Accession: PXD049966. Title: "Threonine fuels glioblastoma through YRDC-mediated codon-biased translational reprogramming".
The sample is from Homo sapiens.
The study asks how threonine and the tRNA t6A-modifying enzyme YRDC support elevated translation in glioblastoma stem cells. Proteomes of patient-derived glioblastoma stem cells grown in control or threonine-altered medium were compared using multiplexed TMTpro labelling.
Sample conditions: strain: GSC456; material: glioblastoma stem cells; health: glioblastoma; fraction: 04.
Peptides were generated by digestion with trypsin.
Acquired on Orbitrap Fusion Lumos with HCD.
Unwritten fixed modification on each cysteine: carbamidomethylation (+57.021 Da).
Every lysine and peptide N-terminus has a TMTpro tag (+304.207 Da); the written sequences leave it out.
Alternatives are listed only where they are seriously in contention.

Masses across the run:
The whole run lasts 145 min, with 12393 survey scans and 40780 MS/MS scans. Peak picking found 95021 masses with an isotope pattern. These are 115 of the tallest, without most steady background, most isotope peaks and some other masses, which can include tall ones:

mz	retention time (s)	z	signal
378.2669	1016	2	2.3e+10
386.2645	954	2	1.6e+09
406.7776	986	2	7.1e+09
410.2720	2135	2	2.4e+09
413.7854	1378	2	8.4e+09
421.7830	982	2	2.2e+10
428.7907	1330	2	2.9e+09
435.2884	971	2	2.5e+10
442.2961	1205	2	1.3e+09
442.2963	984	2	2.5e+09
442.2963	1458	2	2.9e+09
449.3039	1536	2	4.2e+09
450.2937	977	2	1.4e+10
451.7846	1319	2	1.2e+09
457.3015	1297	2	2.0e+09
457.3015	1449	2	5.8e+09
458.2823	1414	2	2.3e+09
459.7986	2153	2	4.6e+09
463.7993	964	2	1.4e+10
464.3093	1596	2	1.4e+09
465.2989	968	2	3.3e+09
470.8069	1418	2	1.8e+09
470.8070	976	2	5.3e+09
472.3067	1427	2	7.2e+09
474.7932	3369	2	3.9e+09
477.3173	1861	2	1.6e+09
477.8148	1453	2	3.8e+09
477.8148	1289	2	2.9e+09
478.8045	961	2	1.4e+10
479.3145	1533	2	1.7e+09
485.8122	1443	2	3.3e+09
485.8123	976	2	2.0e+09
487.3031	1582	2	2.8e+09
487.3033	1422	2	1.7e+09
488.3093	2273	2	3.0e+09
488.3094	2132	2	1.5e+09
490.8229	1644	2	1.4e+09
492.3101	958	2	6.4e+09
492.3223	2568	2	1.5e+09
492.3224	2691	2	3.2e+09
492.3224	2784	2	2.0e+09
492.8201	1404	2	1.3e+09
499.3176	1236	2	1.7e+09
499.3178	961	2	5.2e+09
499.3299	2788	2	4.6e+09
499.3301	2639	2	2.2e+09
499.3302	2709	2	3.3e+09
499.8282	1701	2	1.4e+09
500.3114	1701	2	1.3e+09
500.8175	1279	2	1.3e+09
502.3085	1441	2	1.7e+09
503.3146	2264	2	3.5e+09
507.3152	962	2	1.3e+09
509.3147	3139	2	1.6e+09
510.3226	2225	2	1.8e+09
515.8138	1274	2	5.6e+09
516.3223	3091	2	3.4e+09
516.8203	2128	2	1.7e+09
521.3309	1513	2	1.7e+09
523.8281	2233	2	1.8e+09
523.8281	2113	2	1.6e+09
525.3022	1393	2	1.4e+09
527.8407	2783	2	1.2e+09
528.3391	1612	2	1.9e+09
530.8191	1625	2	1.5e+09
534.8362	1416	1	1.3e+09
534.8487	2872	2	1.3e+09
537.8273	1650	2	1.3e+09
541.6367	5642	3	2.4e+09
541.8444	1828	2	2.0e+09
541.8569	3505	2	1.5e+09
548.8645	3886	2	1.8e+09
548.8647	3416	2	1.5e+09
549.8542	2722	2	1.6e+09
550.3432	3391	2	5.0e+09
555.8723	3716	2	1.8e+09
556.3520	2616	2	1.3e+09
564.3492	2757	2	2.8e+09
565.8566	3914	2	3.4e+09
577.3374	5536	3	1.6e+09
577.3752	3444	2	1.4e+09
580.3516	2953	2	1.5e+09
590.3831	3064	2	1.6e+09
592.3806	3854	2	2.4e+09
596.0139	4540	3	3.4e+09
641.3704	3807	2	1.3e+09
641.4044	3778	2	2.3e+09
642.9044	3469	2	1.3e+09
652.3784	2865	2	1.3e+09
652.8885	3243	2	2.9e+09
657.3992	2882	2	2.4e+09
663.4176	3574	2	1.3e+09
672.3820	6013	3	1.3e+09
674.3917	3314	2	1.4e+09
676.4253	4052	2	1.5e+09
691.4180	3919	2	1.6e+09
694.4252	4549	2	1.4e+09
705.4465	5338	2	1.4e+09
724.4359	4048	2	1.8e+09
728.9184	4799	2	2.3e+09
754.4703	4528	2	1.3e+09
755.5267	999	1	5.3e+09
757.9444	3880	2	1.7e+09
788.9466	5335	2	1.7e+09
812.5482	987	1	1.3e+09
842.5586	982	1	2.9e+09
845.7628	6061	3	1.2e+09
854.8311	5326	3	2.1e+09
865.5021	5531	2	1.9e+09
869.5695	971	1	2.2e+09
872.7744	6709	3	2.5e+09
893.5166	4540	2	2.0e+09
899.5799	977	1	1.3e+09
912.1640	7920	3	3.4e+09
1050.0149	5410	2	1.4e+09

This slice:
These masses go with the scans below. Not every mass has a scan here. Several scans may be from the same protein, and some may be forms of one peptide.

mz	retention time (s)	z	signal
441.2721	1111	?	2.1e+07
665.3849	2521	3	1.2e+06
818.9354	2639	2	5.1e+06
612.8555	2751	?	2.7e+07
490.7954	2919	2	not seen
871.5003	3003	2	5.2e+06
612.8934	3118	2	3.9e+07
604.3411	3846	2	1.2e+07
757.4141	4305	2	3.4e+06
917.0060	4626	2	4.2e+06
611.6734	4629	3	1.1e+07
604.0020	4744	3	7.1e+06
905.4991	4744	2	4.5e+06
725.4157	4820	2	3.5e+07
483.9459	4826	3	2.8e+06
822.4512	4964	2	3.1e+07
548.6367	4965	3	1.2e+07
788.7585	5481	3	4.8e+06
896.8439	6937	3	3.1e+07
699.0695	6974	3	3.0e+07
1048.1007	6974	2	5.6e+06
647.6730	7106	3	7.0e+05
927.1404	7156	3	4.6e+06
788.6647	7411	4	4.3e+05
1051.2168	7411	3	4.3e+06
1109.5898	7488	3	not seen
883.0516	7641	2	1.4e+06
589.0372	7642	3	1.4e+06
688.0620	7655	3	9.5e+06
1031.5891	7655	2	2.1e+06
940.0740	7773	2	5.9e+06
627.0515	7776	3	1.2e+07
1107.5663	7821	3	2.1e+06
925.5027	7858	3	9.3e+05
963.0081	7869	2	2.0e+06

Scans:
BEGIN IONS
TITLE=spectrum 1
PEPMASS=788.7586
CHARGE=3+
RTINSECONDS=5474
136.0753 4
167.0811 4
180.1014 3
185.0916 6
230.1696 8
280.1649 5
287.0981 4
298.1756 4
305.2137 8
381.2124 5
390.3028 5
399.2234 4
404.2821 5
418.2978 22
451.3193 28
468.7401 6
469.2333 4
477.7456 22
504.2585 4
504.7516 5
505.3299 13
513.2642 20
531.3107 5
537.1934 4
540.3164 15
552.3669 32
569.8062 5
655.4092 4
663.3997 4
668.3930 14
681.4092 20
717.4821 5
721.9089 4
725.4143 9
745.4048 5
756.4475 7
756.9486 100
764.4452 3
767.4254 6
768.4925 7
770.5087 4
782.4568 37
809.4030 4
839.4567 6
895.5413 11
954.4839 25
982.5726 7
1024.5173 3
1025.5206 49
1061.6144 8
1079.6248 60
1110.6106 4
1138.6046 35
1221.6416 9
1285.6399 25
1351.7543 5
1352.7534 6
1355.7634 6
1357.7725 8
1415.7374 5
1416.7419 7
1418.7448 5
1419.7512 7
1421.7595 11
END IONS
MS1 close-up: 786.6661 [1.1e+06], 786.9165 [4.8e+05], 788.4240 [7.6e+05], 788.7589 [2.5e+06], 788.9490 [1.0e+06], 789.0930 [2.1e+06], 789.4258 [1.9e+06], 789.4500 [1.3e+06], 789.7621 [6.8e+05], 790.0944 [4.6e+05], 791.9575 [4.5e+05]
Leading candidate: ISYGNDALM[Oxidation]PSLTETK
Posterior probability: 0.99
From: Amyloid-beta precursor protein (APP, P05067)
Assigned peaks: 451.3193 -> y1, 552.3669 -> y2, 681.4092 -> y3, 782.4568 -> y4, 895.5413 -> y5, 982.5726 -> y6, 1079.6248 -> y7, 540.3164 -> y7^2, 418.2978 -> b1, 505.3299 -> b2, 668.3930 -> b3, 725.4143 -> b4, 839.4567 -> b5, 954.4839 -> b6, 1025.5206 -> b7, 1138.6046 -> b8, 1285.6399 -> b9, 663.3997 -> y3-18, 764.4452 -> y4-18, 1061.6144 -> y7-18, 531.3107 -> y7-18^2, 1221.6416 -> b9-64, 390.3028 -> a1, 1110.6106 -> a8, 767.4254 -> precursor-64^3, 167.0811 -> PS-18 internal, 185.0916 -> PS internal, 280.1649 -> PSL-18 internal, 287.0981 -> GND internal, 298.1756 -> PSL internal, 399.2234 -> PSLT internal, 136.0753 -> immonium Y, 305.2137 -> intact tag

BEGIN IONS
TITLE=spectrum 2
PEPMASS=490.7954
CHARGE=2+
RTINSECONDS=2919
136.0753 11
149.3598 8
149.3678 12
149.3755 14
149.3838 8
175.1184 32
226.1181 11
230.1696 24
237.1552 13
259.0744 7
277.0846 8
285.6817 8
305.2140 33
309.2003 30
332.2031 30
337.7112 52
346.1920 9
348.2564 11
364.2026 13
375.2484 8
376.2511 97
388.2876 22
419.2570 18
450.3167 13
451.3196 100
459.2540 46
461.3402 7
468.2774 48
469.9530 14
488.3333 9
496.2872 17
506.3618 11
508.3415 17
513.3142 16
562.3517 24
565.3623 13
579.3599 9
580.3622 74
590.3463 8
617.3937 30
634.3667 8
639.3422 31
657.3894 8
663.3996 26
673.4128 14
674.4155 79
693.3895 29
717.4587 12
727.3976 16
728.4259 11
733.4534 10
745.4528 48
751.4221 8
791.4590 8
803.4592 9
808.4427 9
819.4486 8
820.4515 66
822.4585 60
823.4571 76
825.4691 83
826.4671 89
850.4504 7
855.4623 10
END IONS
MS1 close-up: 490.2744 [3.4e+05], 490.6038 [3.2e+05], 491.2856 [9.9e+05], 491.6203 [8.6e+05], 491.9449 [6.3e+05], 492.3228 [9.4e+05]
Leading candidate: unassigned
Several fragments fit a peptide of similar m/z: ALQGAM[Oxidation]EK (3+, m/z 491.29): 451.3196 -> y1, 580.3622 -> y2, 617.3937 -> b3, 674.4155 -> b4, 727.3976 -> y3, 745.4528 -> b5, 855.4623 -> y5

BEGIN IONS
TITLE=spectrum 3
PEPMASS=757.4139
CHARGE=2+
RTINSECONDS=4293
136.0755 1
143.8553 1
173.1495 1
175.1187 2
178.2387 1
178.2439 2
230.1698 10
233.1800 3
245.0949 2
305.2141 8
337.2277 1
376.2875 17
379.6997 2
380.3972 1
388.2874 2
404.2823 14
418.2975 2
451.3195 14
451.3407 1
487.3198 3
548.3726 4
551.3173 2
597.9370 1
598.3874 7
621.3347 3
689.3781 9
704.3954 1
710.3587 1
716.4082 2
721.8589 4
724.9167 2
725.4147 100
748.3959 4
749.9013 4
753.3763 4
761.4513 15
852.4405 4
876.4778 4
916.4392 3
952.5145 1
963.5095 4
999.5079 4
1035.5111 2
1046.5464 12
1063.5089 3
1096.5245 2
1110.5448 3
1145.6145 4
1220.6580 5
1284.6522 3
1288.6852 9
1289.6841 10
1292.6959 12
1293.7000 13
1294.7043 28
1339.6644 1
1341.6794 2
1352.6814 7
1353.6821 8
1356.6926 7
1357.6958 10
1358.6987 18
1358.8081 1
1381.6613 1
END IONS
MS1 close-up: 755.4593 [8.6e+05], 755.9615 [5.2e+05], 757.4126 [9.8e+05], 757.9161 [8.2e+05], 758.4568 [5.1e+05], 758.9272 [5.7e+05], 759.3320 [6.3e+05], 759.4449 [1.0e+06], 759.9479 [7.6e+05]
Leading candidate: VM[Oxidation]SDYFK
Posterior probability: 0.99
From: Conserved oligomeric Golgi complex subunit 5 (COG5, Q9UP83)
Assigned peaks: 451.3195 -> y1, 598.3874 -> y2, 761.4513 -> y3, 876.4778 -> y4, 963.5095 -> y5, 1110.5448 -> y6, 404.2823 -> b1, 551.3173 -> b2, 753.3763 -> b4, 916.4392 -> b5, 1063.5089 -> b6, 1046.5464 -> y6-64, 487.3198 -> b2-64, 689.3781 -> b4-64, 852.4405 -> b5-64, 999.5079 -> b6-64, 376.2875 -> a1, 1035.5111 -> a6, 725.4147 -> precursor-64^2, 136.0755 -> immonium Y, 305.2141 -> intact tag

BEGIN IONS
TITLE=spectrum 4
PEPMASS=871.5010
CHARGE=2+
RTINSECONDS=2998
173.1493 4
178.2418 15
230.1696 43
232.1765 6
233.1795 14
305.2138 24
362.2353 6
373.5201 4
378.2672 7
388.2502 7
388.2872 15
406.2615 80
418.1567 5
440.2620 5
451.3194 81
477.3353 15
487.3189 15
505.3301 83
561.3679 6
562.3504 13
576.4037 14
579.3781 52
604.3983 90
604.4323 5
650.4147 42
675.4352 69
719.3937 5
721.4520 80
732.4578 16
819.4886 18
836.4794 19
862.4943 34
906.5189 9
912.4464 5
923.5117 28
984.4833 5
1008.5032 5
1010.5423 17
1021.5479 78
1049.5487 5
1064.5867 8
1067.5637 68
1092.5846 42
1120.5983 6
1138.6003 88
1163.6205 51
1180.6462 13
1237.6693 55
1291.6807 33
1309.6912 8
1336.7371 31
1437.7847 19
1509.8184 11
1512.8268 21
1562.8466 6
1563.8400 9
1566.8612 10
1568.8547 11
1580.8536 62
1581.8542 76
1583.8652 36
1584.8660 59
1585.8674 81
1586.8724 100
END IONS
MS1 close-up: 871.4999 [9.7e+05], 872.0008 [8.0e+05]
Leading candidate: TVVAGSSDAAQK
Posterior probability: 0.99
From: Putative hydrolase DDAH2 (DDAH2, O95865)
Assigned peaks: 451.3194 -> y1, 579.3781 -> y2, 650.4147 -> y3, 721.4520 -> y4, 836.4794 -> y5, 923.5117 -> y6, 1010.5423 -> y7, 1067.5637 -> y8, 1138.6003 -> y9, 1237.6693 -> y10, 1336.7371 -> y11, 406.2615 -> b1, 505.3301 -> b2, 604.3983 -> b3, 675.4352 -> b4, 732.4578 -> b5, 819.4886 -> b6, 906.5189 -> b7, 1021.5479 -> b8, 1092.5846 -> b9, 1163.6205 -> b10, 1291.6807 -> b11, 561.3679 -> y2-18, 562.3504 -> y2-17, 1049.5487 -> y8-18, 1120.5983 -> y9-18, 487.3189 -> b2-18, 378.2672 -> a1, 477.3353 -> a2, 576.4037 -> a3, 1064.5867 -> a9, 862.4943 -> precursor-18^2, 305.2138 -> intact tag

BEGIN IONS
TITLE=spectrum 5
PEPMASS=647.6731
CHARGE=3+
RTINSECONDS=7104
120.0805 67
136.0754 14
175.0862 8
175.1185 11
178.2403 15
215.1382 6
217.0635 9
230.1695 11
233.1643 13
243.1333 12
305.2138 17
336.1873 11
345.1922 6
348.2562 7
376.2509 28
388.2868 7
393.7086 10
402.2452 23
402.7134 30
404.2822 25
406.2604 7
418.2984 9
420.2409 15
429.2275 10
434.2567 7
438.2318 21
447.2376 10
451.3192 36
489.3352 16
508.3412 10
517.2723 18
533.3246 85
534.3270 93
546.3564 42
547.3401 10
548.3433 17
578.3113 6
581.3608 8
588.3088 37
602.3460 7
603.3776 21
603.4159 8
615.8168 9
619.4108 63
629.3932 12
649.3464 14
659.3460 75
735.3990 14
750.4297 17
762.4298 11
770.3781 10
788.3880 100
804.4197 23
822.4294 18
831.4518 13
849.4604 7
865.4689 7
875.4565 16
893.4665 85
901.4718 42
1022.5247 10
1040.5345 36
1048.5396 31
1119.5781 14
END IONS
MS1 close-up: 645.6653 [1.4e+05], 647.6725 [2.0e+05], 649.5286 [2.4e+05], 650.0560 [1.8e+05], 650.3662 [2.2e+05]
Leading candidate: VEW[Oxidation]SAFLEAADNLR
Posterior probability: 0.90
From: Multifunctional methyltransferase subunit TRM112-like protein (TRMT112, Q9UI30)
Assigned peaks: 175.1185 -> y1, 402.2452 -> y3, 517.2723 -> y4, 588.3088 -> y5, 659.3460 -> y6, 788.3880 -> y7, 901.4718 -> y8, 1048.5396 -> y9, 1119.5781 -> y10, 404.2822 -> b1, 533.3246 -> b2, 735.3990 -> b3, 822.4294 -> b4, 893.4665 -> b5, 1040.5345 -> b6, 770.3781 -> y7-18, 804.4197 -> b4-18, 875.4565 -> b5-18, 1022.5247 -> b6-18, 865.4689 -> a5, 215.1382 -> LE-28 internal, 243.1333 -> LE internal, 120.0805 -> immonium F, 305.2138 -> intact tag

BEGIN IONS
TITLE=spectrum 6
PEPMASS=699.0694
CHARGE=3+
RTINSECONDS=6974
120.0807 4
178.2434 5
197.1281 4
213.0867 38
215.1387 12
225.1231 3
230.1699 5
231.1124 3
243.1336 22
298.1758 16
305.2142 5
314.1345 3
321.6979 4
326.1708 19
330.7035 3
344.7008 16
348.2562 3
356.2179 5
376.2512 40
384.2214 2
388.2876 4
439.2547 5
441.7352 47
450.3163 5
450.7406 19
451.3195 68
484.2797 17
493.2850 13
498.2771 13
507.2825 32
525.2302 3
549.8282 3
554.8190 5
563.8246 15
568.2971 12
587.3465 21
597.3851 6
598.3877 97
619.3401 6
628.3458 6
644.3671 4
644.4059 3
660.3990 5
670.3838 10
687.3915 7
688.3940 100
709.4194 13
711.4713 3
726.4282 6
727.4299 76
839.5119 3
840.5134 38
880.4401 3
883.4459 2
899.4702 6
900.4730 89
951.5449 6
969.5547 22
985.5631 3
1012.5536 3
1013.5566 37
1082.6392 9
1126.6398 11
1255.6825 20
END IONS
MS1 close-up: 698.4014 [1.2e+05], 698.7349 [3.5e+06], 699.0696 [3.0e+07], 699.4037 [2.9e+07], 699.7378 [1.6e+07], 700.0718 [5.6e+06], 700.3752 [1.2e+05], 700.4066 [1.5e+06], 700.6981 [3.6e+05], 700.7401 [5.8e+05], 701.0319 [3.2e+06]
Leading candidate: APNTPDILEIEFK
Posterior probability: 0.99
From: Argininosuccinate synthase (ASS1, P00966)
Assigned peaks: 451.3195 -> y1, 598.3877 -> y2, 727.4299 -> y3, 840.5134 -> y4, 969.5547 -> y5, 1082.6392 -> y6, 376.2512 -> b1, 587.3465 -> b3, 688.3940 -> b4, 900.4730 -> b6, 1013.5566 -> b7, 1126.6398 -> b8, 1255.6825 -> b9, 709.4194 -> y3-18, 951.5449 -> y5-18, 670.3838 -> b4-18, 883.4459 -> b6-17, 348.2562 -> a1, 660.3990 -> a4, 985.5631 -> a7, 213.0867 -> PD internal, 215.1387 -> LE-28 internal, 225.1231 -> LE-18 internal, 243.1336 -> LE internal, 314.1345 -> TPD internal, 326.1708 -> PDI internal, 356.2179 -> ILE internal, 439.2547 -> PDIL internal, 525.2302 -> PNTPD internal, 568.2971 -> PDILE internal, 120.0807 -> immonium F, 305.2142 -> intact tag

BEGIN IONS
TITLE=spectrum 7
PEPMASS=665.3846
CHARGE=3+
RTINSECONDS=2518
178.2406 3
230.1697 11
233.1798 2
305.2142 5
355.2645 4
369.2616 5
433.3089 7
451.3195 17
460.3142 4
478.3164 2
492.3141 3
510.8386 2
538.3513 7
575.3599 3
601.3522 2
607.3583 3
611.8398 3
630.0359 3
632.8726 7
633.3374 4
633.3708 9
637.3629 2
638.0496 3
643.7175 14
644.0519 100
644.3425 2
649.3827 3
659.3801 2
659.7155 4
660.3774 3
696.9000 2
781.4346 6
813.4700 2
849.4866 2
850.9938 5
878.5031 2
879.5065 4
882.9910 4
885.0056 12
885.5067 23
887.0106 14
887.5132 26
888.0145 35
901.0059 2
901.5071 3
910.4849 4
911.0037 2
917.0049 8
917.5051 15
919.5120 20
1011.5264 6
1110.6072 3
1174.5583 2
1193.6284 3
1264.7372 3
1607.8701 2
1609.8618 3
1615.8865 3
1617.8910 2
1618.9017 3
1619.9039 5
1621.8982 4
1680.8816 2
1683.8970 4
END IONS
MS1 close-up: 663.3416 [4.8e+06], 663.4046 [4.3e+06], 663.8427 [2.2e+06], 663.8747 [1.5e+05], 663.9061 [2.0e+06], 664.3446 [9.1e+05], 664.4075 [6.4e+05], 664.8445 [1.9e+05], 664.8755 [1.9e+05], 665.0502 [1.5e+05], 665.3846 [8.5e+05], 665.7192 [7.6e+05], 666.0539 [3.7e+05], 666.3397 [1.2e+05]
Leading candidate: KM[Oxidation]VTEDQSK
Posterior probability: 0.90
From: Large ribosomal subunit protein mL39 (MRPL39, Q9NYK5)
Assigned peaks: 451.3195 -> y1, 538.3513 -> y2, 781.4346 -> y4, 910.4849 -> y5, 1011.5264 -> y6, 369.2616 -> b1^2, 492.3141 -> b3^2, 607.3583 -> b5^2, 433.3089 -> y1-18, 649.3827 -> y3-17, 1193.6284 -> y8-64, 1264.7372 -> b6-64, 644.0519 -> precursor-64^3, 659.3801 -> precursor-18^3, 659.7155 -> precursor-17^3, 305.2142 -> intact tag

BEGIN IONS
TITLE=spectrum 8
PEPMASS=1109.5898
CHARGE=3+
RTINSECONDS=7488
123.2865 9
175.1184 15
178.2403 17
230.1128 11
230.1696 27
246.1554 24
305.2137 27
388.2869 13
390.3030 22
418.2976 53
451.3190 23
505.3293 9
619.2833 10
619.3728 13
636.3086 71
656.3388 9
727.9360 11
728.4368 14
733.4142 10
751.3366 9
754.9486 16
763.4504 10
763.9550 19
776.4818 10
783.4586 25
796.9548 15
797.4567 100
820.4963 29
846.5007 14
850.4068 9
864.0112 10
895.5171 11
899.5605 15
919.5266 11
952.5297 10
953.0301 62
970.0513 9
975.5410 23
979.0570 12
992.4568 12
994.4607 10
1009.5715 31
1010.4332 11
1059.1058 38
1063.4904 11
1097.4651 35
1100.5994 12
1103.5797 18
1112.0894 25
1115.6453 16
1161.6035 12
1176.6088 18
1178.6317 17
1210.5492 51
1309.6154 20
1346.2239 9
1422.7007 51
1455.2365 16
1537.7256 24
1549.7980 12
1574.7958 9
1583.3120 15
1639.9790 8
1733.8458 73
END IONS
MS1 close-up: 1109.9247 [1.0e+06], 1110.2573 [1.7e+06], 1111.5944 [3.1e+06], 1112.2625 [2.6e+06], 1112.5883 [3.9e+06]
Leading candidate: ISNGGLEEGKPVDLVLSCVDNFEAR
Posterior probability: 0.99
From: Ubiquitin-like modifier-activating enzyme 5 (UBA5, Q9GZZ9)
Assigned peaks: 175.1184 -> y1, 246.1554 -> y2, 636.3086 -> y5, 751.3366 -> y6, 850.4068 -> y7, 1010.4332 -> y8, 1097.4651 -> y9, 1210.5492 -> y10, 1309.6154 -> y11, 1422.7007 -> y12, 1537.7256 -> y13, 1733.8458 -> y15, 1112.0894 -> y17^2, 1176.6088 -> y18^2, 1455.2365 -> y24^2, 418.2976 -> b1, 505.3293 -> b2, 619.3728 -> b3, 733.4142 -> b5, 846.5007 -> b6, 975.5410 -> b7, 1161.6035 -> b9, 797.4567 -> b10^2, 895.5171 -> b12^2, 953.0301 -> b13^2, 1009.5715 -> b14^2, 1059.1058 -> b15^2, 1115.6453 -> b16^2, 1346.2239 -> b20^2, 619.2833 -> y5-17, 390.3030 -> a1, 1103.5797 -> precursor-18^3, 305.2137 -> intact tag

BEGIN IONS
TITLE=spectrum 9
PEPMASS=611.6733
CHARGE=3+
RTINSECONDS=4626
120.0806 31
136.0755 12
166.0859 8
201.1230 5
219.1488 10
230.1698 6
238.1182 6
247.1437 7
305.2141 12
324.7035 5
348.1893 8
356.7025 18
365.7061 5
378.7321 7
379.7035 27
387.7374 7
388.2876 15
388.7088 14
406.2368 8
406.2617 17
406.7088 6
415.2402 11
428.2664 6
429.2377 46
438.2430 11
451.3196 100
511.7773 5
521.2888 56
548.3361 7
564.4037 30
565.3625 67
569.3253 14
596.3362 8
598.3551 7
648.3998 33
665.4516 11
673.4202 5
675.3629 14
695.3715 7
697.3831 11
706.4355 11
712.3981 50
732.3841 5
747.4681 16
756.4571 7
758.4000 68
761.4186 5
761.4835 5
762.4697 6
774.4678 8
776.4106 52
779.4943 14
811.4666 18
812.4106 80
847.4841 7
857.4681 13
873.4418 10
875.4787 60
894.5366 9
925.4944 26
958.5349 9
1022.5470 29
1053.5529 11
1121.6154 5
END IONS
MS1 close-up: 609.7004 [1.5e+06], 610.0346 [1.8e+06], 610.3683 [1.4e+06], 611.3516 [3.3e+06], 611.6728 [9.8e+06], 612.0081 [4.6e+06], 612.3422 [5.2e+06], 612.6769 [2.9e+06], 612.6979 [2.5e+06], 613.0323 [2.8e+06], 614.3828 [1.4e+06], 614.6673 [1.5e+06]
Leading candidate: TDPGTVFVM[Oxidation]NK
Posterior probability: 0.99
From: Large ribosomal subunit protein mL39 (MRPL39, Q9NYK5)
Assigned peaks: 451.3196 -> y1, 565.3625 -> y2, 712.3981 -> y3, 356.7025 -> y3^2, 811.4666 -> y4, 406.2368 -> y4^2, 958.5349 -> y5, 438.2430 -> y9^3, 406.2617 -> b1, 521.2888 -> b2, 675.3629 -> b4, 776.4106 -> b5, 875.4787 -> b6, 1022.5470 -> b7, 1121.6154 -> b8, 548.3361 -> y2-17, 648.3998 -> y3-64, 695.3715 -> y3-17, 324.7035 -> y3-64^2, 348.1893 -> y3-17^2, 747.4681 -> y4-64, 894.5366 -> y5-64, 758.4000 -> b5-18, 857.4681 -> b6-18, 847.4841 -> a6, 201.1230 -> TV internal, 219.1488 -> VF-28 internal, 247.1437 -> VF internal, 120.0806 -> immonium F, 305.2141 -> intact tag

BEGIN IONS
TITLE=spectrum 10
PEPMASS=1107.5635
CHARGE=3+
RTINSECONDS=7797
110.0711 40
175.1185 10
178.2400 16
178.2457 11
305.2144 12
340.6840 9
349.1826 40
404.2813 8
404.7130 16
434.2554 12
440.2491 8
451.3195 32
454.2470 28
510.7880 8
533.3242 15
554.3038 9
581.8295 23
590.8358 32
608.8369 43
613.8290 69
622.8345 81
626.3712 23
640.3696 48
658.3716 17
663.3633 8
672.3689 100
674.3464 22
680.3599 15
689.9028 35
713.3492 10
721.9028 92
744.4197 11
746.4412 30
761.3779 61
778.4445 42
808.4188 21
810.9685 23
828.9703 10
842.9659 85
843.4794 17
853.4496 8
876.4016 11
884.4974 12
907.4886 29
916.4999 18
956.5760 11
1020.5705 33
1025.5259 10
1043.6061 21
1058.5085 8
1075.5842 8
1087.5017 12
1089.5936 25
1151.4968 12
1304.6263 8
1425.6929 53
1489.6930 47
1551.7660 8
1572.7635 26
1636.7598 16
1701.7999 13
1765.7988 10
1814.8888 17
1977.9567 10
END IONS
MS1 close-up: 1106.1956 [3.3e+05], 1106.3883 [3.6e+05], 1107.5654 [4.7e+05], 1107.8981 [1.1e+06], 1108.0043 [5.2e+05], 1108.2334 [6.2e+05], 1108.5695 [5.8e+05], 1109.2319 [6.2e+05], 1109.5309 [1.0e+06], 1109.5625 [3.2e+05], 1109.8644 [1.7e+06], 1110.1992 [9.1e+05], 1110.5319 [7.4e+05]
Leading candidate: EVM[Oxidation]QVLSHVVLEFPLQQM[Oxidation]DSPLDSSR
Posterior probability: 0.99
From: Translation initiation factor eIF2B subunit epsilon (EIF2B5, Q13144)
Assigned peaks: 175.1185 -> y1, 349.1826 -> y3, 674.3464 -> y6, 761.3779 -> y7, 876.4016 -> y8, 1151.4968 -> y10, 1489.6930 -> y13, 1636.7598 -> y14, 1765.7988 -> y15, 1977.9567 -> y17, 434.2554 -> b1, 533.3242 -> b2, 680.3599 -> b3, 808.4188 -> b4, 907.4886 -> b5, 1020.5705 -> b6, 622.8345 -> b8^2, 672.3689 -> b9^2, 721.9028 -> b10^2, 778.4445 -> b11^2, 842.9659 -> b12^2, 916.4999 -> b13^2, 1087.5017 -> y10-64, 1425.6929 -> y13-64, 1572.7635 -> y14-64, 1701.7999 -> y15-64, 1814.8888 -> y16-64, 744.4197 -> b4-64, 956.5760 -> b6-64, 1043.6061 -> b7-64, 1089.5936 -> b7-18, 613.8290 -> b8-18^2, 663.3633 -> b9-18^2, 110.0711 -> immonium H, 305.2144 -> intact tag

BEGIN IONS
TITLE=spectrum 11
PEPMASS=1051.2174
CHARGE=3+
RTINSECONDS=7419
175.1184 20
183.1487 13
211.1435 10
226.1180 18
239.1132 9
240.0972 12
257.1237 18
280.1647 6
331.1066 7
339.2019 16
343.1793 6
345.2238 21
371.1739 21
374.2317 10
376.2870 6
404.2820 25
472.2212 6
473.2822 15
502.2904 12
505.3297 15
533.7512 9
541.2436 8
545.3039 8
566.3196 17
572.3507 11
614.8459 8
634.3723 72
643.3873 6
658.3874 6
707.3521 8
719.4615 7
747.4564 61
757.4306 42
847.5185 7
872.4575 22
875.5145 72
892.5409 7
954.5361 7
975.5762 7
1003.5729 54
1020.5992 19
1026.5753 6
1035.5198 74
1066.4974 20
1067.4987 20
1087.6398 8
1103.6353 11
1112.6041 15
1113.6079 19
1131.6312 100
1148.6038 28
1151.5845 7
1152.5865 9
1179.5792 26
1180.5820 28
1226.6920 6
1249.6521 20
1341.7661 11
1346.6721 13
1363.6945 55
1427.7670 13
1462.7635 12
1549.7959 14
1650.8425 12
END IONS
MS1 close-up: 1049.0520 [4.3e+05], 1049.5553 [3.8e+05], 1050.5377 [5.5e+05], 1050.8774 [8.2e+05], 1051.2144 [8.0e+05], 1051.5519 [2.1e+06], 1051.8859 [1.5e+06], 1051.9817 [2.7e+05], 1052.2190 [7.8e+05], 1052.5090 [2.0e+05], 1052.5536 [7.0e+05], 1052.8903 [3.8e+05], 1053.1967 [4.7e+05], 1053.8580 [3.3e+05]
Leading candidate: VTELQQQPLCTSVNTIYDNAVQGLR
Posterior probability: 0.99
From: Leucine-rich repeat-containing protein 59 (LRRC59, Q96AG4)
Assigned peaks: 175.1184 -> y1, 345.2238 -> y3, 473.2822 -> y4, 572.3507 -> y5, 643.3873 -> y6, 757.4306 -> y7, 872.4575 -> y8, 1035.5198 -> y9, 1148.6038 -> y10, 1249.6521 -> y11, 1363.6945 -> y12, 1462.7635 -> y13, 1549.7959 -> y14, 1650.8425 -> y15, 404.2820 -> b1, 505.3297 -> b2, 634.3723 -> b3, 747.4564 -> b4, 875.5145 -> b5, 1003.5729 -> b6, 1131.6312 -> b7, 1341.7661 -> b9, 1346.6721 -> y12-17, 376.2870 -> a1, 719.4615 -> a4, 847.5185 -> a5, 975.5762 -> a6, 1103.6353 -> a7, 183.1487 -> PL-28 internal, 211.1435 -> PL internal, 226.1180 -> QP internal, 257.1237 -> QQ internal, 339.2019 -> QPL internal, 371.1739 -> PLC internal, 472.2212 -> PLCT internal

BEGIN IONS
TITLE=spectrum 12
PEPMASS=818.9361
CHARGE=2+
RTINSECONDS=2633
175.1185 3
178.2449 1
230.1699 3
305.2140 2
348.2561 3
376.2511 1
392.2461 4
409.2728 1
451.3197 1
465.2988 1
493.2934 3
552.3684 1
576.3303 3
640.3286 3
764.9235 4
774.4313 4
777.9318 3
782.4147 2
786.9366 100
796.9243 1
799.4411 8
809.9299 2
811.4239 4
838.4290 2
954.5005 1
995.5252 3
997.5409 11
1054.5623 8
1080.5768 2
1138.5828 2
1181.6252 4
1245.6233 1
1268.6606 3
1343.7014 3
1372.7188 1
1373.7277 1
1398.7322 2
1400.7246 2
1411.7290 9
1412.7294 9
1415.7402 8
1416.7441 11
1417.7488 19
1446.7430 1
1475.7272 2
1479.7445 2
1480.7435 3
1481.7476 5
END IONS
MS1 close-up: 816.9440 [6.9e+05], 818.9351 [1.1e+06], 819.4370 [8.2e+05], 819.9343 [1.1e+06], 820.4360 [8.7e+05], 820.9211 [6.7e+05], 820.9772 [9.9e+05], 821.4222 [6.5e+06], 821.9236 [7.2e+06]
Leading candidate: STM[Oxidation]PTPGNTAALR
Posterior probability: 0.90
From: Conserved oligomeric Golgi complex subunit 5 (COG5, Q9UP83)
Assigned peaks: 175.1185 -> y1, 799.4411 -> y8, 997.5409 -> y10, 1245.6233 -> y12, 392.2461 -> b1, 493.2934 -> b2, 640.3286 -> b3, 838.4290 -> b5, 782.4147 -> y8-17, 1080.5768 -> y11-64, 1181.6252 -> y12-64, 576.3303 -> b3-64, 774.4313 -> b5-64, 465.2988 -> a2, 786.9366 -> precursor-64^2, 809.9299 -> precursor-18^2, 305.2140 -> intact tag

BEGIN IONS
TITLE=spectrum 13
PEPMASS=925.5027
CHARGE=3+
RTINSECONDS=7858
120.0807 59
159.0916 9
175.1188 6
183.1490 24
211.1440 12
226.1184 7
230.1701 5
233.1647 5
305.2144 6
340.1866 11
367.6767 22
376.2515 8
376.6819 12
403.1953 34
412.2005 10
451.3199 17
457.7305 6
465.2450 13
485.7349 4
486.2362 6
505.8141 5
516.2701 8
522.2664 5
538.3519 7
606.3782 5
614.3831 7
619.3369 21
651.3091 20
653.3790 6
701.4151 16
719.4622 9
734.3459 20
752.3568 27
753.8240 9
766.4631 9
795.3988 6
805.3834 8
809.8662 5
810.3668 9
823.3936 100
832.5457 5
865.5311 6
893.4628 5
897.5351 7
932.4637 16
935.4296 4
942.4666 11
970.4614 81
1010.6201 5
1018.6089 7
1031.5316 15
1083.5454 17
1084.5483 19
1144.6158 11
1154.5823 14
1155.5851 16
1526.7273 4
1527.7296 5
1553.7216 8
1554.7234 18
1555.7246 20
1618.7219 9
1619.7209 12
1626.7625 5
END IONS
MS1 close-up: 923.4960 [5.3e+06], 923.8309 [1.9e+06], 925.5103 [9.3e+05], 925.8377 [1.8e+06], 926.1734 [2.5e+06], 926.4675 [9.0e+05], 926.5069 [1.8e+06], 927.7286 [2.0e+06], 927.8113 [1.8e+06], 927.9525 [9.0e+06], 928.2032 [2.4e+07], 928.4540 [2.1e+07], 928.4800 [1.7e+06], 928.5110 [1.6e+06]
Leading candidate: APEVPVISGAFCYDVVLDSK
Posterior probability: 0.90
From: Large ribosomal subunit protein mL39 (MRPL39, Q9NYK5)
Assigned peaks: 451.3199 -> y1, 538.3519 -> y2, 653.3790 -> y3, 766.4631 -> y4, 865.5311 -> y5, 376.2515 -> b1, 701.4151 -> b4, 897.5351 -> b6, 1010.6201 -> b7, 120.0807 -> immonium F, 305.2144 -> intact tag

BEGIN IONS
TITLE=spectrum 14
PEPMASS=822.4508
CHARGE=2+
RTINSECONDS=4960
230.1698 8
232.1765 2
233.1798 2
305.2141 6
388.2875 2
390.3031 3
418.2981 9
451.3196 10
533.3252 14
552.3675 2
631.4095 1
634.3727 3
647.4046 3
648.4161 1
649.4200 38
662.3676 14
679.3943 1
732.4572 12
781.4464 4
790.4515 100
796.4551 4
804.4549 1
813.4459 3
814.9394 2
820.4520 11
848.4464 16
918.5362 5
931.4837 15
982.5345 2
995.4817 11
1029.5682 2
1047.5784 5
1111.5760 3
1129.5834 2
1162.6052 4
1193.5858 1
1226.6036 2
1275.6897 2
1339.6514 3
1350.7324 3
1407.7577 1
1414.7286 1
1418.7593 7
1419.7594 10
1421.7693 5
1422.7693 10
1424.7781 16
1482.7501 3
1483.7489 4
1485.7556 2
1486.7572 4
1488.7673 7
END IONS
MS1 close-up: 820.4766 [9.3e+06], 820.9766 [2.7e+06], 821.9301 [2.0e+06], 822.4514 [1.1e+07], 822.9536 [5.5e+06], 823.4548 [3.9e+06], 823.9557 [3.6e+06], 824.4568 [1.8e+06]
Leading candidate: LDEWM[Oxidation]PTK
Posterior probability: 0.99
From: Large ribosomal subunit protein mL39 (MRPL39, Q9NYK5)
Assigned peaks: 451.3196 -> y1, 552.3675 -> y2, 649.4200 -> y3, 796.4551 -> y4, 982.5345 -> y5, 1111.5760 -> y6, 1226.6036 -> y7, 418.2981 -> b1, 533.3252 -> b2, 662.3676 -> b3, 848.4464 -> b4, 995.4817 -> b5, 1193.5858 -> b7, 631.4095 -> y3-18, 732.4572 -> y4-64, 918.5362 -> y5-64, 1047.5784 -> y6-64, 1162.6052 -> y7-64, 931.4837 -> b5-64, 1129.5834 -> b7-64, 390.3031 -> a1, 634.3727 -> a3, 820.4520 -> a4, 790.4515 -> precursor-64^2, 813.4459 -> precursor-18^2, 305.2141 -> intact tag

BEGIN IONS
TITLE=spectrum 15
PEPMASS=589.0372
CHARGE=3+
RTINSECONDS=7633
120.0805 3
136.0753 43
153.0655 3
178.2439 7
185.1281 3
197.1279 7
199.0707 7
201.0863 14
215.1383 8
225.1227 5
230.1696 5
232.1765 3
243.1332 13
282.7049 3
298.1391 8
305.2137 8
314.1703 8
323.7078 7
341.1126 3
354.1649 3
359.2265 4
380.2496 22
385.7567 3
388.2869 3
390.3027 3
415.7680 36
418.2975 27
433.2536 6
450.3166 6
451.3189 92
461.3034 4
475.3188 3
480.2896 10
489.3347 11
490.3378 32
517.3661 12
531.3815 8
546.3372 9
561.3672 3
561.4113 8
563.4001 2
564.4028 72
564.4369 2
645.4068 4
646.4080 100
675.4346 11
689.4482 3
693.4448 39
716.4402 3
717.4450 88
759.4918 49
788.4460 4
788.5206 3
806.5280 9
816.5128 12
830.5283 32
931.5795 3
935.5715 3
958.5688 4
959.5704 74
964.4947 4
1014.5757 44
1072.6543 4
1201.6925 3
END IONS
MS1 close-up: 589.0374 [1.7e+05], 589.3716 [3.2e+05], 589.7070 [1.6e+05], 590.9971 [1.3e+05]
Leading candidate: LVELAELELK
Posterior probability: 0.99
From: Sorting nexin-6 (SNX6, Q9UNH7)
Assigned peaks: 451.3189 -> y1, 564.4028 -> y2, 282.7049 -> y2^2, 693.4448 -> y3, 806.5280 -> y4, 935.5715 -> y5, 418.2975 -> b1, 517.3661 -> b2, 646.4080 -> b3, 759.4918 -> b4, 830.5283 -> b5, 959.5704 -> b6, 1072.6543 -> b7, 1201.6925 -> b8, 675.4346 -> y3-18, 788.5206 -> y4-18, 390.3027 -> a1, 931.5795 -> a6, 185.1281 -> LA internal, 201.0863 -> AE internal, 215.1383 -> EL-28 internal, 225.1227 -> EL-18 internal, 243.1332 -> EL internal, 314.1703 -> ELA internal, 305.2137 -> intact tag

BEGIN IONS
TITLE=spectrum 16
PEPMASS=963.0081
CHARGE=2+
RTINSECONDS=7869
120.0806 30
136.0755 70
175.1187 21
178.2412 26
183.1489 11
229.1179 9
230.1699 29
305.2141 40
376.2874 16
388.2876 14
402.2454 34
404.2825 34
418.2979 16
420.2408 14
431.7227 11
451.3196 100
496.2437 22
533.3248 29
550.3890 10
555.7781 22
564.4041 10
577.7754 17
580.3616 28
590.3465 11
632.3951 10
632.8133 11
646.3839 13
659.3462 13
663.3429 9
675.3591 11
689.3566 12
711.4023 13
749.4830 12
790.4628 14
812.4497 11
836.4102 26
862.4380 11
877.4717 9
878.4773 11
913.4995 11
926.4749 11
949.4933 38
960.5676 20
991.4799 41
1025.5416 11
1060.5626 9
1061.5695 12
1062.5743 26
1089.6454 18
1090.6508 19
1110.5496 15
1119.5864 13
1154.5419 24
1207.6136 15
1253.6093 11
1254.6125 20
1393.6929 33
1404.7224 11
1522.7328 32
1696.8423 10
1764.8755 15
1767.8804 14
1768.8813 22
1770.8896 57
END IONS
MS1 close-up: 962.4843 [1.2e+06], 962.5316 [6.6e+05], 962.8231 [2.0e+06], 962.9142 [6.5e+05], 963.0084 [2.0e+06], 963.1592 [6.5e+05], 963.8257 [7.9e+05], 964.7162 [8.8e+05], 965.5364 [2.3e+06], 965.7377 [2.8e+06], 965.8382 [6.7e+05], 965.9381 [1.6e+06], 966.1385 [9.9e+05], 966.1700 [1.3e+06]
Relative to scan 5, this peptide measures about 16.00 Da lighter. Recurring here: that scan's b1, b2, y1, y3, y6 and y10. Moved by the same mass: that scan's b5 to 877.4717.
Leading candidate: VEWSAFLEAADNLR
Posterior probability: 0.99
From: Multifunctional methyltransferase subunit TRM112-like protein (TRMT112, Q9UI30)
Assigned peaks: 175.1187 -> y1, 402.2454 -> y3, 659.3462 -> y6, 1119.5864 -> y10, 404.2825 -> b1, 533.3248 -> b2, 877.4717 -> b5, 376.2874 -> a1, 120.0806 -> immonium F, 305.2141 -> intact tag

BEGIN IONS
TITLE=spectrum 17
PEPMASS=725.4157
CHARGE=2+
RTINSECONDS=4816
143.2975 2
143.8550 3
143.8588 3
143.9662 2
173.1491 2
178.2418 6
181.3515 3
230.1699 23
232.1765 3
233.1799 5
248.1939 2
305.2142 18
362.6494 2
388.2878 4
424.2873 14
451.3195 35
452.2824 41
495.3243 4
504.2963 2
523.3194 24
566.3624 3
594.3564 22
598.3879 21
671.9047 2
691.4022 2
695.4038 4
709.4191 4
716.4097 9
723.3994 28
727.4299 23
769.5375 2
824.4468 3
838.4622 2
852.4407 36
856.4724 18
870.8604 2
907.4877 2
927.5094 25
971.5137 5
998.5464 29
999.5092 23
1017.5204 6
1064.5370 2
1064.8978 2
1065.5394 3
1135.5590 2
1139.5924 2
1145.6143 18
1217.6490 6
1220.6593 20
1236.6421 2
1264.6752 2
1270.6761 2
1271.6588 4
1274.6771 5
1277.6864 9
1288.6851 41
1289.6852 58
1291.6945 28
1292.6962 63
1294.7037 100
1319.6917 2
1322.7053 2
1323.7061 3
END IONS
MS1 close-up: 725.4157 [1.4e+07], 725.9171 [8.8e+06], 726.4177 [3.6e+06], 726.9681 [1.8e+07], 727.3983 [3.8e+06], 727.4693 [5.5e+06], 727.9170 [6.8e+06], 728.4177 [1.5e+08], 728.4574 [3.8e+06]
Leading candidate: FAAEEFK
Posterior probability: 0.99
From: Ubiquitin-fold modifier 1 (UFM1, P61960)
Assigned peaks: 451.3195 -> y1, 598.3879 -> y2, 727.4299 -> y3, 856.4724 -> y4, 927.5094 -> y5, 998.5464 -> y6, 452.2824 -> b1, 523.3194 -> b2, 594.3564 -> b3, 723.3994 -> b4, 852.4407 -> b5, 999.5092 -> b6, 709.4191 -> y3-18, 838.4622 -> y4-18, 424.2873 -> a1, 495.3243 -> a2, 566.3624 -> a3, 695.4038 -> a4, 824.4468 -> a5, 971.5137 -> a6, 716.4097 -> precursor-18^2, 305.2142 -> intact tag

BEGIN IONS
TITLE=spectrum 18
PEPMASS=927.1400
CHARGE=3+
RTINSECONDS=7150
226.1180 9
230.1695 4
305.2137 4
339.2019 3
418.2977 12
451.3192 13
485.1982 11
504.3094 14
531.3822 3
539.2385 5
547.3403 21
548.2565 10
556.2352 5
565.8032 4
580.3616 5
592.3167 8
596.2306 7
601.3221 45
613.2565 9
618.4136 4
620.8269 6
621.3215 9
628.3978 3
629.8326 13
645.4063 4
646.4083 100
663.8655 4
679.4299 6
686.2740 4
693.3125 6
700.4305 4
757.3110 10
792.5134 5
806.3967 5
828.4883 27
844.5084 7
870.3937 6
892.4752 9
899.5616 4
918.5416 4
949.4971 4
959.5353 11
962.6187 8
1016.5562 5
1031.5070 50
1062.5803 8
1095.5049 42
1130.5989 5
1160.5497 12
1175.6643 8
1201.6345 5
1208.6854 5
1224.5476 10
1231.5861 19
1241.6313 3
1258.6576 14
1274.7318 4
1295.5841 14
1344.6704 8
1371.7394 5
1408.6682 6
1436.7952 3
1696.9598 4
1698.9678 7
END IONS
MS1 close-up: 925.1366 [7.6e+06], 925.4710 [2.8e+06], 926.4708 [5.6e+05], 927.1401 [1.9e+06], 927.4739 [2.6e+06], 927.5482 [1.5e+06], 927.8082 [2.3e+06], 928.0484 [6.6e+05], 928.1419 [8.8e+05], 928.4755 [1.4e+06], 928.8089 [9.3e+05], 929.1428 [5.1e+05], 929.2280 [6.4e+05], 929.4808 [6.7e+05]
Leading candidate: LEVPTDGNAGLLAEPQIAM[Oxidation]FCGR
Posterior probability: 0.99
From: Amyloid-beta precursor protein (APP, P05067)
Assigned peaks: 539.2385 -> y4, 686.2740 -> y5, 757.3110 -> y6, 870.3937 -> y7, 1095.5049 -> y9, 548.2565 -> y9^2, 1224.5476 -> y10, 1295.5841 -> y11, 1408.6682 -> y12, 418.2977 -> b1, 547.3403 -> b2, 646.4083 -> b3, 844.5084 -> b5, 959.5353 -> b6, 1016.5562 -> b7, 1130.5989 -> b8, 1201.6345 -> b9, 1258.6576 -> b10, 1371.7394 -> b11, 693.3125 -> y6-64, 806.3967 -> y7-64, 1031.5070 -> y9-64, 1160.5497 -> y10-64, 1231.5861 -> y11-64, 1344.6704 -> y12-64, 628.3978 -> b3-18, 1241.6313 -> b10-17, 618.4136 -> a3, 226.1180 -> PQ internal, 339.2019 -> PQI internal, 485.1982 -> PTDGN internal, 556.2352 -> PTDGNA internal, 305.2137 -> intact tag

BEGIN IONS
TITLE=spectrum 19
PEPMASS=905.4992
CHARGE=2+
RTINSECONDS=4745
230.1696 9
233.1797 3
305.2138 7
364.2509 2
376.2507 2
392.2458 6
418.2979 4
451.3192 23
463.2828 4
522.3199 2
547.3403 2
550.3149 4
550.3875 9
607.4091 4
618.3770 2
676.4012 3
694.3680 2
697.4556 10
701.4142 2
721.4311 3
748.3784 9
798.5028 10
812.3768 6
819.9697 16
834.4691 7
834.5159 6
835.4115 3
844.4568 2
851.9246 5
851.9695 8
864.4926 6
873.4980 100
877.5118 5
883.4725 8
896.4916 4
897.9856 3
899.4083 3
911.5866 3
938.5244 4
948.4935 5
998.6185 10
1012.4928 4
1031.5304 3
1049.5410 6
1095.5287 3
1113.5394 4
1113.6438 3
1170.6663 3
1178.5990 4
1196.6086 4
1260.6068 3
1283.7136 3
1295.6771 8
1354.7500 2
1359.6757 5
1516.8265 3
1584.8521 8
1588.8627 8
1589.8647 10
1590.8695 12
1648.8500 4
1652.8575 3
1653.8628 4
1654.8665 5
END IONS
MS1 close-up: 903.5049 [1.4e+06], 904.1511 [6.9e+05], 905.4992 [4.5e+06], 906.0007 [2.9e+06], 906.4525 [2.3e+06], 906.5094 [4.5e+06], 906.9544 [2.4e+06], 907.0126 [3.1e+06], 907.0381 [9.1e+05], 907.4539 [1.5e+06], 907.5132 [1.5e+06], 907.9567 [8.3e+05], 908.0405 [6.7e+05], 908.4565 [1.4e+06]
Leading candidate: SASM[Oxidation]DSLTFVK
Posterior probability: 0.99
From: Carnitine O-acetyltransferase (CRAT, P43155)
Assigned peaks: 451.3192 -> y1, 550.3875 -> y2, 697.4556 -> y3, 798.5028 -> y4, 911.5866 -> y5, 998.6185 -> y6, 1113.6438 -> y7, 392.2458 -> b1, 463.2828 -> b2, 550.3149 -> b3, 812.3768 -> b5, 899.4083 -> b6, 1012.4928 -> b7, 1113.5394 -> b8, 1260.6068 -> b9, 1359.6757 -> b10, 1283.7136 -> y9-64, 1354.7500 -> y10-64, 748.3784 -> b5-64, 835.4115 -> b6-64, 948.4935 -> b7-64, 1049.5410 -> b8-64, 1095.5287 -> b8-18, 1196.6086 -> b9-64, 1295.6771 -> b10-64, 364.2509 -> a1, 522.3199 -> a3, 873.4980 -> precursor-64^2, 896.4916 -> precursor-18^2, 305.2138 -> intact tag

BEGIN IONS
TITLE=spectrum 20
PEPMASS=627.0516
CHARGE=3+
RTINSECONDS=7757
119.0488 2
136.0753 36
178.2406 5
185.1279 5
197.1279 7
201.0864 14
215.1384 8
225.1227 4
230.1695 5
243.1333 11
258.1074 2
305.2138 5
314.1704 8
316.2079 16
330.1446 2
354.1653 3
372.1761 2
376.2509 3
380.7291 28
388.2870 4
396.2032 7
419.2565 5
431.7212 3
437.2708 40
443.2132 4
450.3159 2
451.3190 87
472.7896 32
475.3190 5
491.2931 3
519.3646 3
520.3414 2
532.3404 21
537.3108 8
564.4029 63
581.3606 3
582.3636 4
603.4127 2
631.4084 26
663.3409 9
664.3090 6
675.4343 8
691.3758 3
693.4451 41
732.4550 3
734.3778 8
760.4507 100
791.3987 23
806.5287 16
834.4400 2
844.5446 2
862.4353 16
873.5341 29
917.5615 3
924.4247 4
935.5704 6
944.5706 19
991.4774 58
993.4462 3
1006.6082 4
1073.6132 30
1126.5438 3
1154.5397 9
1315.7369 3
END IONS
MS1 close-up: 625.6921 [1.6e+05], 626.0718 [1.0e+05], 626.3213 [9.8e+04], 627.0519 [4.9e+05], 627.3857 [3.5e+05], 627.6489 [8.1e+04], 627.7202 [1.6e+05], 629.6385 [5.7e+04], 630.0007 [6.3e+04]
Compared with scan 15, this peptide measures about 114.04 Da heavier. The peaks in common include that scan's y1, y2, y3, y4 and y5. Shifted by that mass: that scan's b1 to 532.3404 (b2 here), b2 to 631.4084 (b3 here), b3 to 760.4507 (b4 here), b4 to 873.5341 (b5 here), b5 to 944.5706 (b6 here).
Leading candidate: NLVELAELELK
Posterior probability: 0.99
From: Sorting nexin-6 (SNX6, Q9UNH7)
Assigned peaks: 451.3190 -> y1, 564.4029 -> y2, 693.4451 -> y3, 806.5287 -> y4, 935.5704 -> y5, 1006.6082 -> y6, 419.2565 -> b1, 532.3404 -> b2, 631.4084 -> b3, 760.4507 -> b4, 873.5341 -> b5, 944.5706 -> b6, 1073.6132 -> b7, 1315.7369 -> b9, 675.4343 -> y3-18, 917.5615 -> y5-18, 603.4127 -> a3, 732.4550 -> a4, 185.1279 -> LA internal, 201.0864 -> AE internal, 215.1384 -> EL-28 internal, 225.1227 -> EL-18 internal, 243.1333 -> EL internal, 314.1704 -> ELA internal, 354.1653 -> ELE-18 internal, 372.1761 -> ELE internal, 443.2132 -> ELAE internal, 305.2138 -> intact tag

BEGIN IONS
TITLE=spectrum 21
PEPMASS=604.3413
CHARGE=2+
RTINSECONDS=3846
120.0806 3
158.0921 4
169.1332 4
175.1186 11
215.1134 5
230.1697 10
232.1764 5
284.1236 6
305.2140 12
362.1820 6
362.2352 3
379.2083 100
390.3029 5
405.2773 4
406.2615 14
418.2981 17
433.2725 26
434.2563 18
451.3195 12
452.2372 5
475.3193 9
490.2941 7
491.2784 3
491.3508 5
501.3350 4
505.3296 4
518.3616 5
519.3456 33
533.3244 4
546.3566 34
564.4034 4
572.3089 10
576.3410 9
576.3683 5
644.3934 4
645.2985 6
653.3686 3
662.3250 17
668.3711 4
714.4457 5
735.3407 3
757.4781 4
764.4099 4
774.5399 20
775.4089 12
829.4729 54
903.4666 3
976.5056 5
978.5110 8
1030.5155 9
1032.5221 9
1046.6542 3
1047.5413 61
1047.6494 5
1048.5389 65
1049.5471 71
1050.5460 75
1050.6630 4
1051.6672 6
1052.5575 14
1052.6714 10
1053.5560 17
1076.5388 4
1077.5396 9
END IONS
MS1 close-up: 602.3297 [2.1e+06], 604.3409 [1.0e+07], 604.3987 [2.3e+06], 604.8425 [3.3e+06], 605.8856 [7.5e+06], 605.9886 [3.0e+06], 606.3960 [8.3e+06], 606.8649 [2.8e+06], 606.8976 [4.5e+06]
Leading candidate: QLPADFGR
Posterior probability: 0.98
From: Leucine-rich repeat-containing protein 59 (LRRC59, Q96AG4)
Assigned peaks: 175.1186 -> y1, 379.2083 -> y3, 662.3250 -> y6, 775.4089 -> y7, 433.2725 -> b1, 546.3566 -> b2, 714.4457 -> b4, 829.4729 -> b5, 158.0921 -> y1-17, 215.1134 -> y2-17, 362.1820 -> y3-17, 645.2985 -> y6-17, 405.2773 -> a1, 518.3616 -> a2, 284.1236 -> PAD internal, 120.0806 -> immonium F, 305.2140 -> intact tag

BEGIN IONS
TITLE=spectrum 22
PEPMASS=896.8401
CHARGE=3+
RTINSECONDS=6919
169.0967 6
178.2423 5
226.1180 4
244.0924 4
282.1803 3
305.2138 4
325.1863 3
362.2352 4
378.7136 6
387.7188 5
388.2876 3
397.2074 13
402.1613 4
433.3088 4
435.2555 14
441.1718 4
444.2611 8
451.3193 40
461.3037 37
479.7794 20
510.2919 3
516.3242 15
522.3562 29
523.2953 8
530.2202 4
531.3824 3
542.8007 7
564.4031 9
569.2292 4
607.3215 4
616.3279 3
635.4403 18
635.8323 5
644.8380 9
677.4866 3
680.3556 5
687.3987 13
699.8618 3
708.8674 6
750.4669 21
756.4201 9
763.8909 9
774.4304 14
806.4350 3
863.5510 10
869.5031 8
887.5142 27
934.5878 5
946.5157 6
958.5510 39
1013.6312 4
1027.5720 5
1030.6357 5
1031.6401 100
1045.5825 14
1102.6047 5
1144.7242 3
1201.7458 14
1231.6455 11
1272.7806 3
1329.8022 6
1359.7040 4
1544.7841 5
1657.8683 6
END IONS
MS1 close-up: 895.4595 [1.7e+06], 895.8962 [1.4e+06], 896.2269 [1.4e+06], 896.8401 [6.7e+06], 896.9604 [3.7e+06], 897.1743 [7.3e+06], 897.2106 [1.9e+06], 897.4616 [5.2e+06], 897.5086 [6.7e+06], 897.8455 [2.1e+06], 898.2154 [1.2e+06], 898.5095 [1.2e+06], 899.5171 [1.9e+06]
Leading candidate: GVPESLASGEGAGAGLPALDLAK
Posterior probability: 0.99
From: Putative hydrolase DDAH2 (DDAH2, O95865)
Assigned peaks: 451.3193 -> y1, 522.3562 -> y2, 635.4403 -> y3, 750.4669 -> y4, 863.5510 -> y5, 934.5878 -> y6, 1031.6401 -> y7, 516.3242 -> y7^2, 1144.7242 -> y8, 1201.7458 -> y9, 1272.7806 -> y10, 1329.8022 -> y11, 362.2352 -> b1, 461.3037 -> b2, 687.3987 -> b4, 774.4304 -> b5, 887.5142 -> b6, 958.5510 -> b7, 1045.5825 -> b8, 1102.6047 -> b9, 1231.6455 -> b10, 1359.7040 -> b12, 1544.7841 -> b15, 1657.8683 -> b16, 1013.6312 -> y7-18, 756.4201 -> b5-18, 869.5031 -> b6-18, 1027.5720 -> b8-18, 433.3088 -> a2, 169.0967 -> PA internal, 244.0924 -> GEG internal, 282.1803 -> LPA internal, 397.2074 -> PALD internal, 510.2919 -> PALDL internal, 305.2138 -> intact tag

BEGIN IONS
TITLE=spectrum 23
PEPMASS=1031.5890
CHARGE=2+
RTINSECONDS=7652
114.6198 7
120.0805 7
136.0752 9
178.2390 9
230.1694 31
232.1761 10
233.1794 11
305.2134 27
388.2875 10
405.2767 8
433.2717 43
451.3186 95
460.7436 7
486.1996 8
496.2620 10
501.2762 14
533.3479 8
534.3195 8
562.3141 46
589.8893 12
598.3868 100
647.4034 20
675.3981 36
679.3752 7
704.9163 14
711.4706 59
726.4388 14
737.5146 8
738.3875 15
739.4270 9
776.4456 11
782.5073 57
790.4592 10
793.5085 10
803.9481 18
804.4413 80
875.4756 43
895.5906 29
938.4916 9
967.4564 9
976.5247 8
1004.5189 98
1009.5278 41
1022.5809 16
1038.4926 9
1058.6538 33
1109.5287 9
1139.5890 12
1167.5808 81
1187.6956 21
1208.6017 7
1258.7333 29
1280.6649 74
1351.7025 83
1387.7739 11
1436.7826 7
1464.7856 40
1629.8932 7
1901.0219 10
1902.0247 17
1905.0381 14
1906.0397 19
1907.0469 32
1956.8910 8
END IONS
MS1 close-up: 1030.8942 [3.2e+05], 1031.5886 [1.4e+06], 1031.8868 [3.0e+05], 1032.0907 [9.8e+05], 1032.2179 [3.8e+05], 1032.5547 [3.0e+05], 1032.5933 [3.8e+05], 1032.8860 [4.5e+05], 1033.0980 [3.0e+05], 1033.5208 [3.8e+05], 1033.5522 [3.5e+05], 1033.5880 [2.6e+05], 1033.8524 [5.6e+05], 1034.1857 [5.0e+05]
Leading candidate: QELEAEYLAIFK
Posterior probability: 0.99
From: Sorting nexin-6 (SNX6, Q9UNH7) (or a close relative)
Assigned peaks: 451.3186 -> y1, 598.3868 -> y2, 711.4706 -> y3, 782.5073 -> y4, 895.5906 -> y5, 1058.6538 -> y6, 1187.6956 -> y7, 1258.7333 -> y8, 1387.7739 -> y9, 1629.8932 -> y11, 433.2717 -> b1, 562.3141 -> b2, 675.3981 -> b3, 804.4413 -> b4, 875.4756 -> b5, 1004.5189 -> b6, 1167.5808 -> b7, 1280.6649 -> b8, 1351.7025 -> b9, 1464.7856 -> b10, 405.2767 -> a1, 534.3195 -> a2, 647.4034 -> a3, 776.4456 -> a4, 976.5247 -> a6, 1139.5890 -> a7, 1436.7826 -> a10, 1022.5809 -> precursor-18^2, 120.0805 -> immonium F, 136.0752 -> immonium Y, 305.2134 -> intact tag

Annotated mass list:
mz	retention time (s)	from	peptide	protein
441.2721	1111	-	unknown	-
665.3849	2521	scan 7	KM[Oxidation]VTEDQSK	MRPL39
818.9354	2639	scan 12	STM[Oxidation]PTPGNTAALR	COG5
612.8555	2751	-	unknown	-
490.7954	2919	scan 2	unknown	-
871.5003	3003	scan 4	TVVAGSSDAAQK	DDAH2
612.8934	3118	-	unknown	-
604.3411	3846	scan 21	QLPADFGR	LRRC59
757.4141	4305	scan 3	VM[Oxidation]SDYFK	COG5
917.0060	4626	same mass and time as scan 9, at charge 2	TDPGTVFVM[Oxidation]NK	MRPL39
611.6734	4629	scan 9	TDPGTVFVM[Oxidation]NK	MRPL39
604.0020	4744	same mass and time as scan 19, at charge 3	SASM[Oxidation]DSLTFVK	CRAT
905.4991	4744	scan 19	SASM[Oxidation]DSLTFVK	CRAT
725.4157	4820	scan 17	FAAEEFK	UFM1
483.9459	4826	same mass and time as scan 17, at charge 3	FAAEEFK	UFM1
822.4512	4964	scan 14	LDEWM[Oxidation]PTK	MRPL39
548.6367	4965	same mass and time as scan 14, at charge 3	LDEWM[Oxidation]PTK	MRPL39
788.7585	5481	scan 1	ISYGNDALM[Oxidation]PSLTETK	APP
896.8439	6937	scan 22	GVPESLASGEGAGAGLPALDLAK	DDAH2
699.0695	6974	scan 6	APNTPDILEIEFK	ASS1
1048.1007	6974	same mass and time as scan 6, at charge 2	APNTPDILEIEFK	ASS1
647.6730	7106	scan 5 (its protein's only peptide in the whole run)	VEW[Oxidation]SAFLEAADNLR	TRMT112 (rests on one peptide)
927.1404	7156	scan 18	LEVPTDGNAGLLAEPQIAM[Oxidation]FCGR	APP
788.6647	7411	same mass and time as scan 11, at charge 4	VTELQQQPLCTSVNTIYDNAVQGLR	LRRC59
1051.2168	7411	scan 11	VTELQQQPLCTSVNTIYDNAVQGLR	LRRC59
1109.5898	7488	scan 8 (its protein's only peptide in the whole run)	ISNGGLEEGKPVDLVLSCVDNFEAR	UBA5 (rests on one peptide)
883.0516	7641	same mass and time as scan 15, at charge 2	LVELAELELK	SNX6
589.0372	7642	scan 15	LVELAELELK	SNX6
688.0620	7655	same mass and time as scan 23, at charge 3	QELEAEYLAIFK	SNX6 (or a close relative)
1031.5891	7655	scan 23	QELEAEYLAIFK	SNX6 (or a close relative)
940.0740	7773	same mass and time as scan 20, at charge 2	NLVELAELELK	SNX6
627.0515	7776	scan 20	NLVELAELELK	SNX6
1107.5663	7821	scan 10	EVM[Oxidation]QVLSHVVLEFPLQQM[Oxidation]DSPLDSSR	EIF2B5
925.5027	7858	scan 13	APEVPVISGAFCYDVVLDSK	MRPL39
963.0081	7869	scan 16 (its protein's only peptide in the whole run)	VEWSAFLEAADNLR	TRMT112 (rests on one peptide)

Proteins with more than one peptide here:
- Scans 1 and 18: 2 peptides of Amyloid-beta precursor protein (APP, P05067). These scans cover residues 18-40 and 586-601 of its 770 residues.
- Scans 3 and 12: 2 peptides of Conserved oligomeric Golgi complex subunit 5 (COG5, Q9UP83). These scans cover residues 315-327 and 675-681 of its 860 residues.
- Scans 4 and 22: 2 peptides of Putative hydrolase DDAH2 (DDAH2, O95865). These scans cover residues 18-40 and 183-194 of its 285 residues.
- Scans 7, 9, 13 and 14: 4 peptides of Large ribosomal subunit protein mL39 (MRPL39, Q9NYK5). These scans cover residues 73-83, 169-196 and 322-330 of its 338 residues.
- Scans 11 and 21: 2 peptides of Leucine-rich repeat-containing protein 59 (LRRC59, Q96AG4). These scans cover residues 76-83 and 268-292 of its 307 residues.
- Scans 15, 20 and 23: 3 peptides of Sorting nexin-6 (SNX6, Q9UNH7). These scans cover residues 127-138 and 376-386 of its 406 residues. 1 of the peptides could also come from a close relative.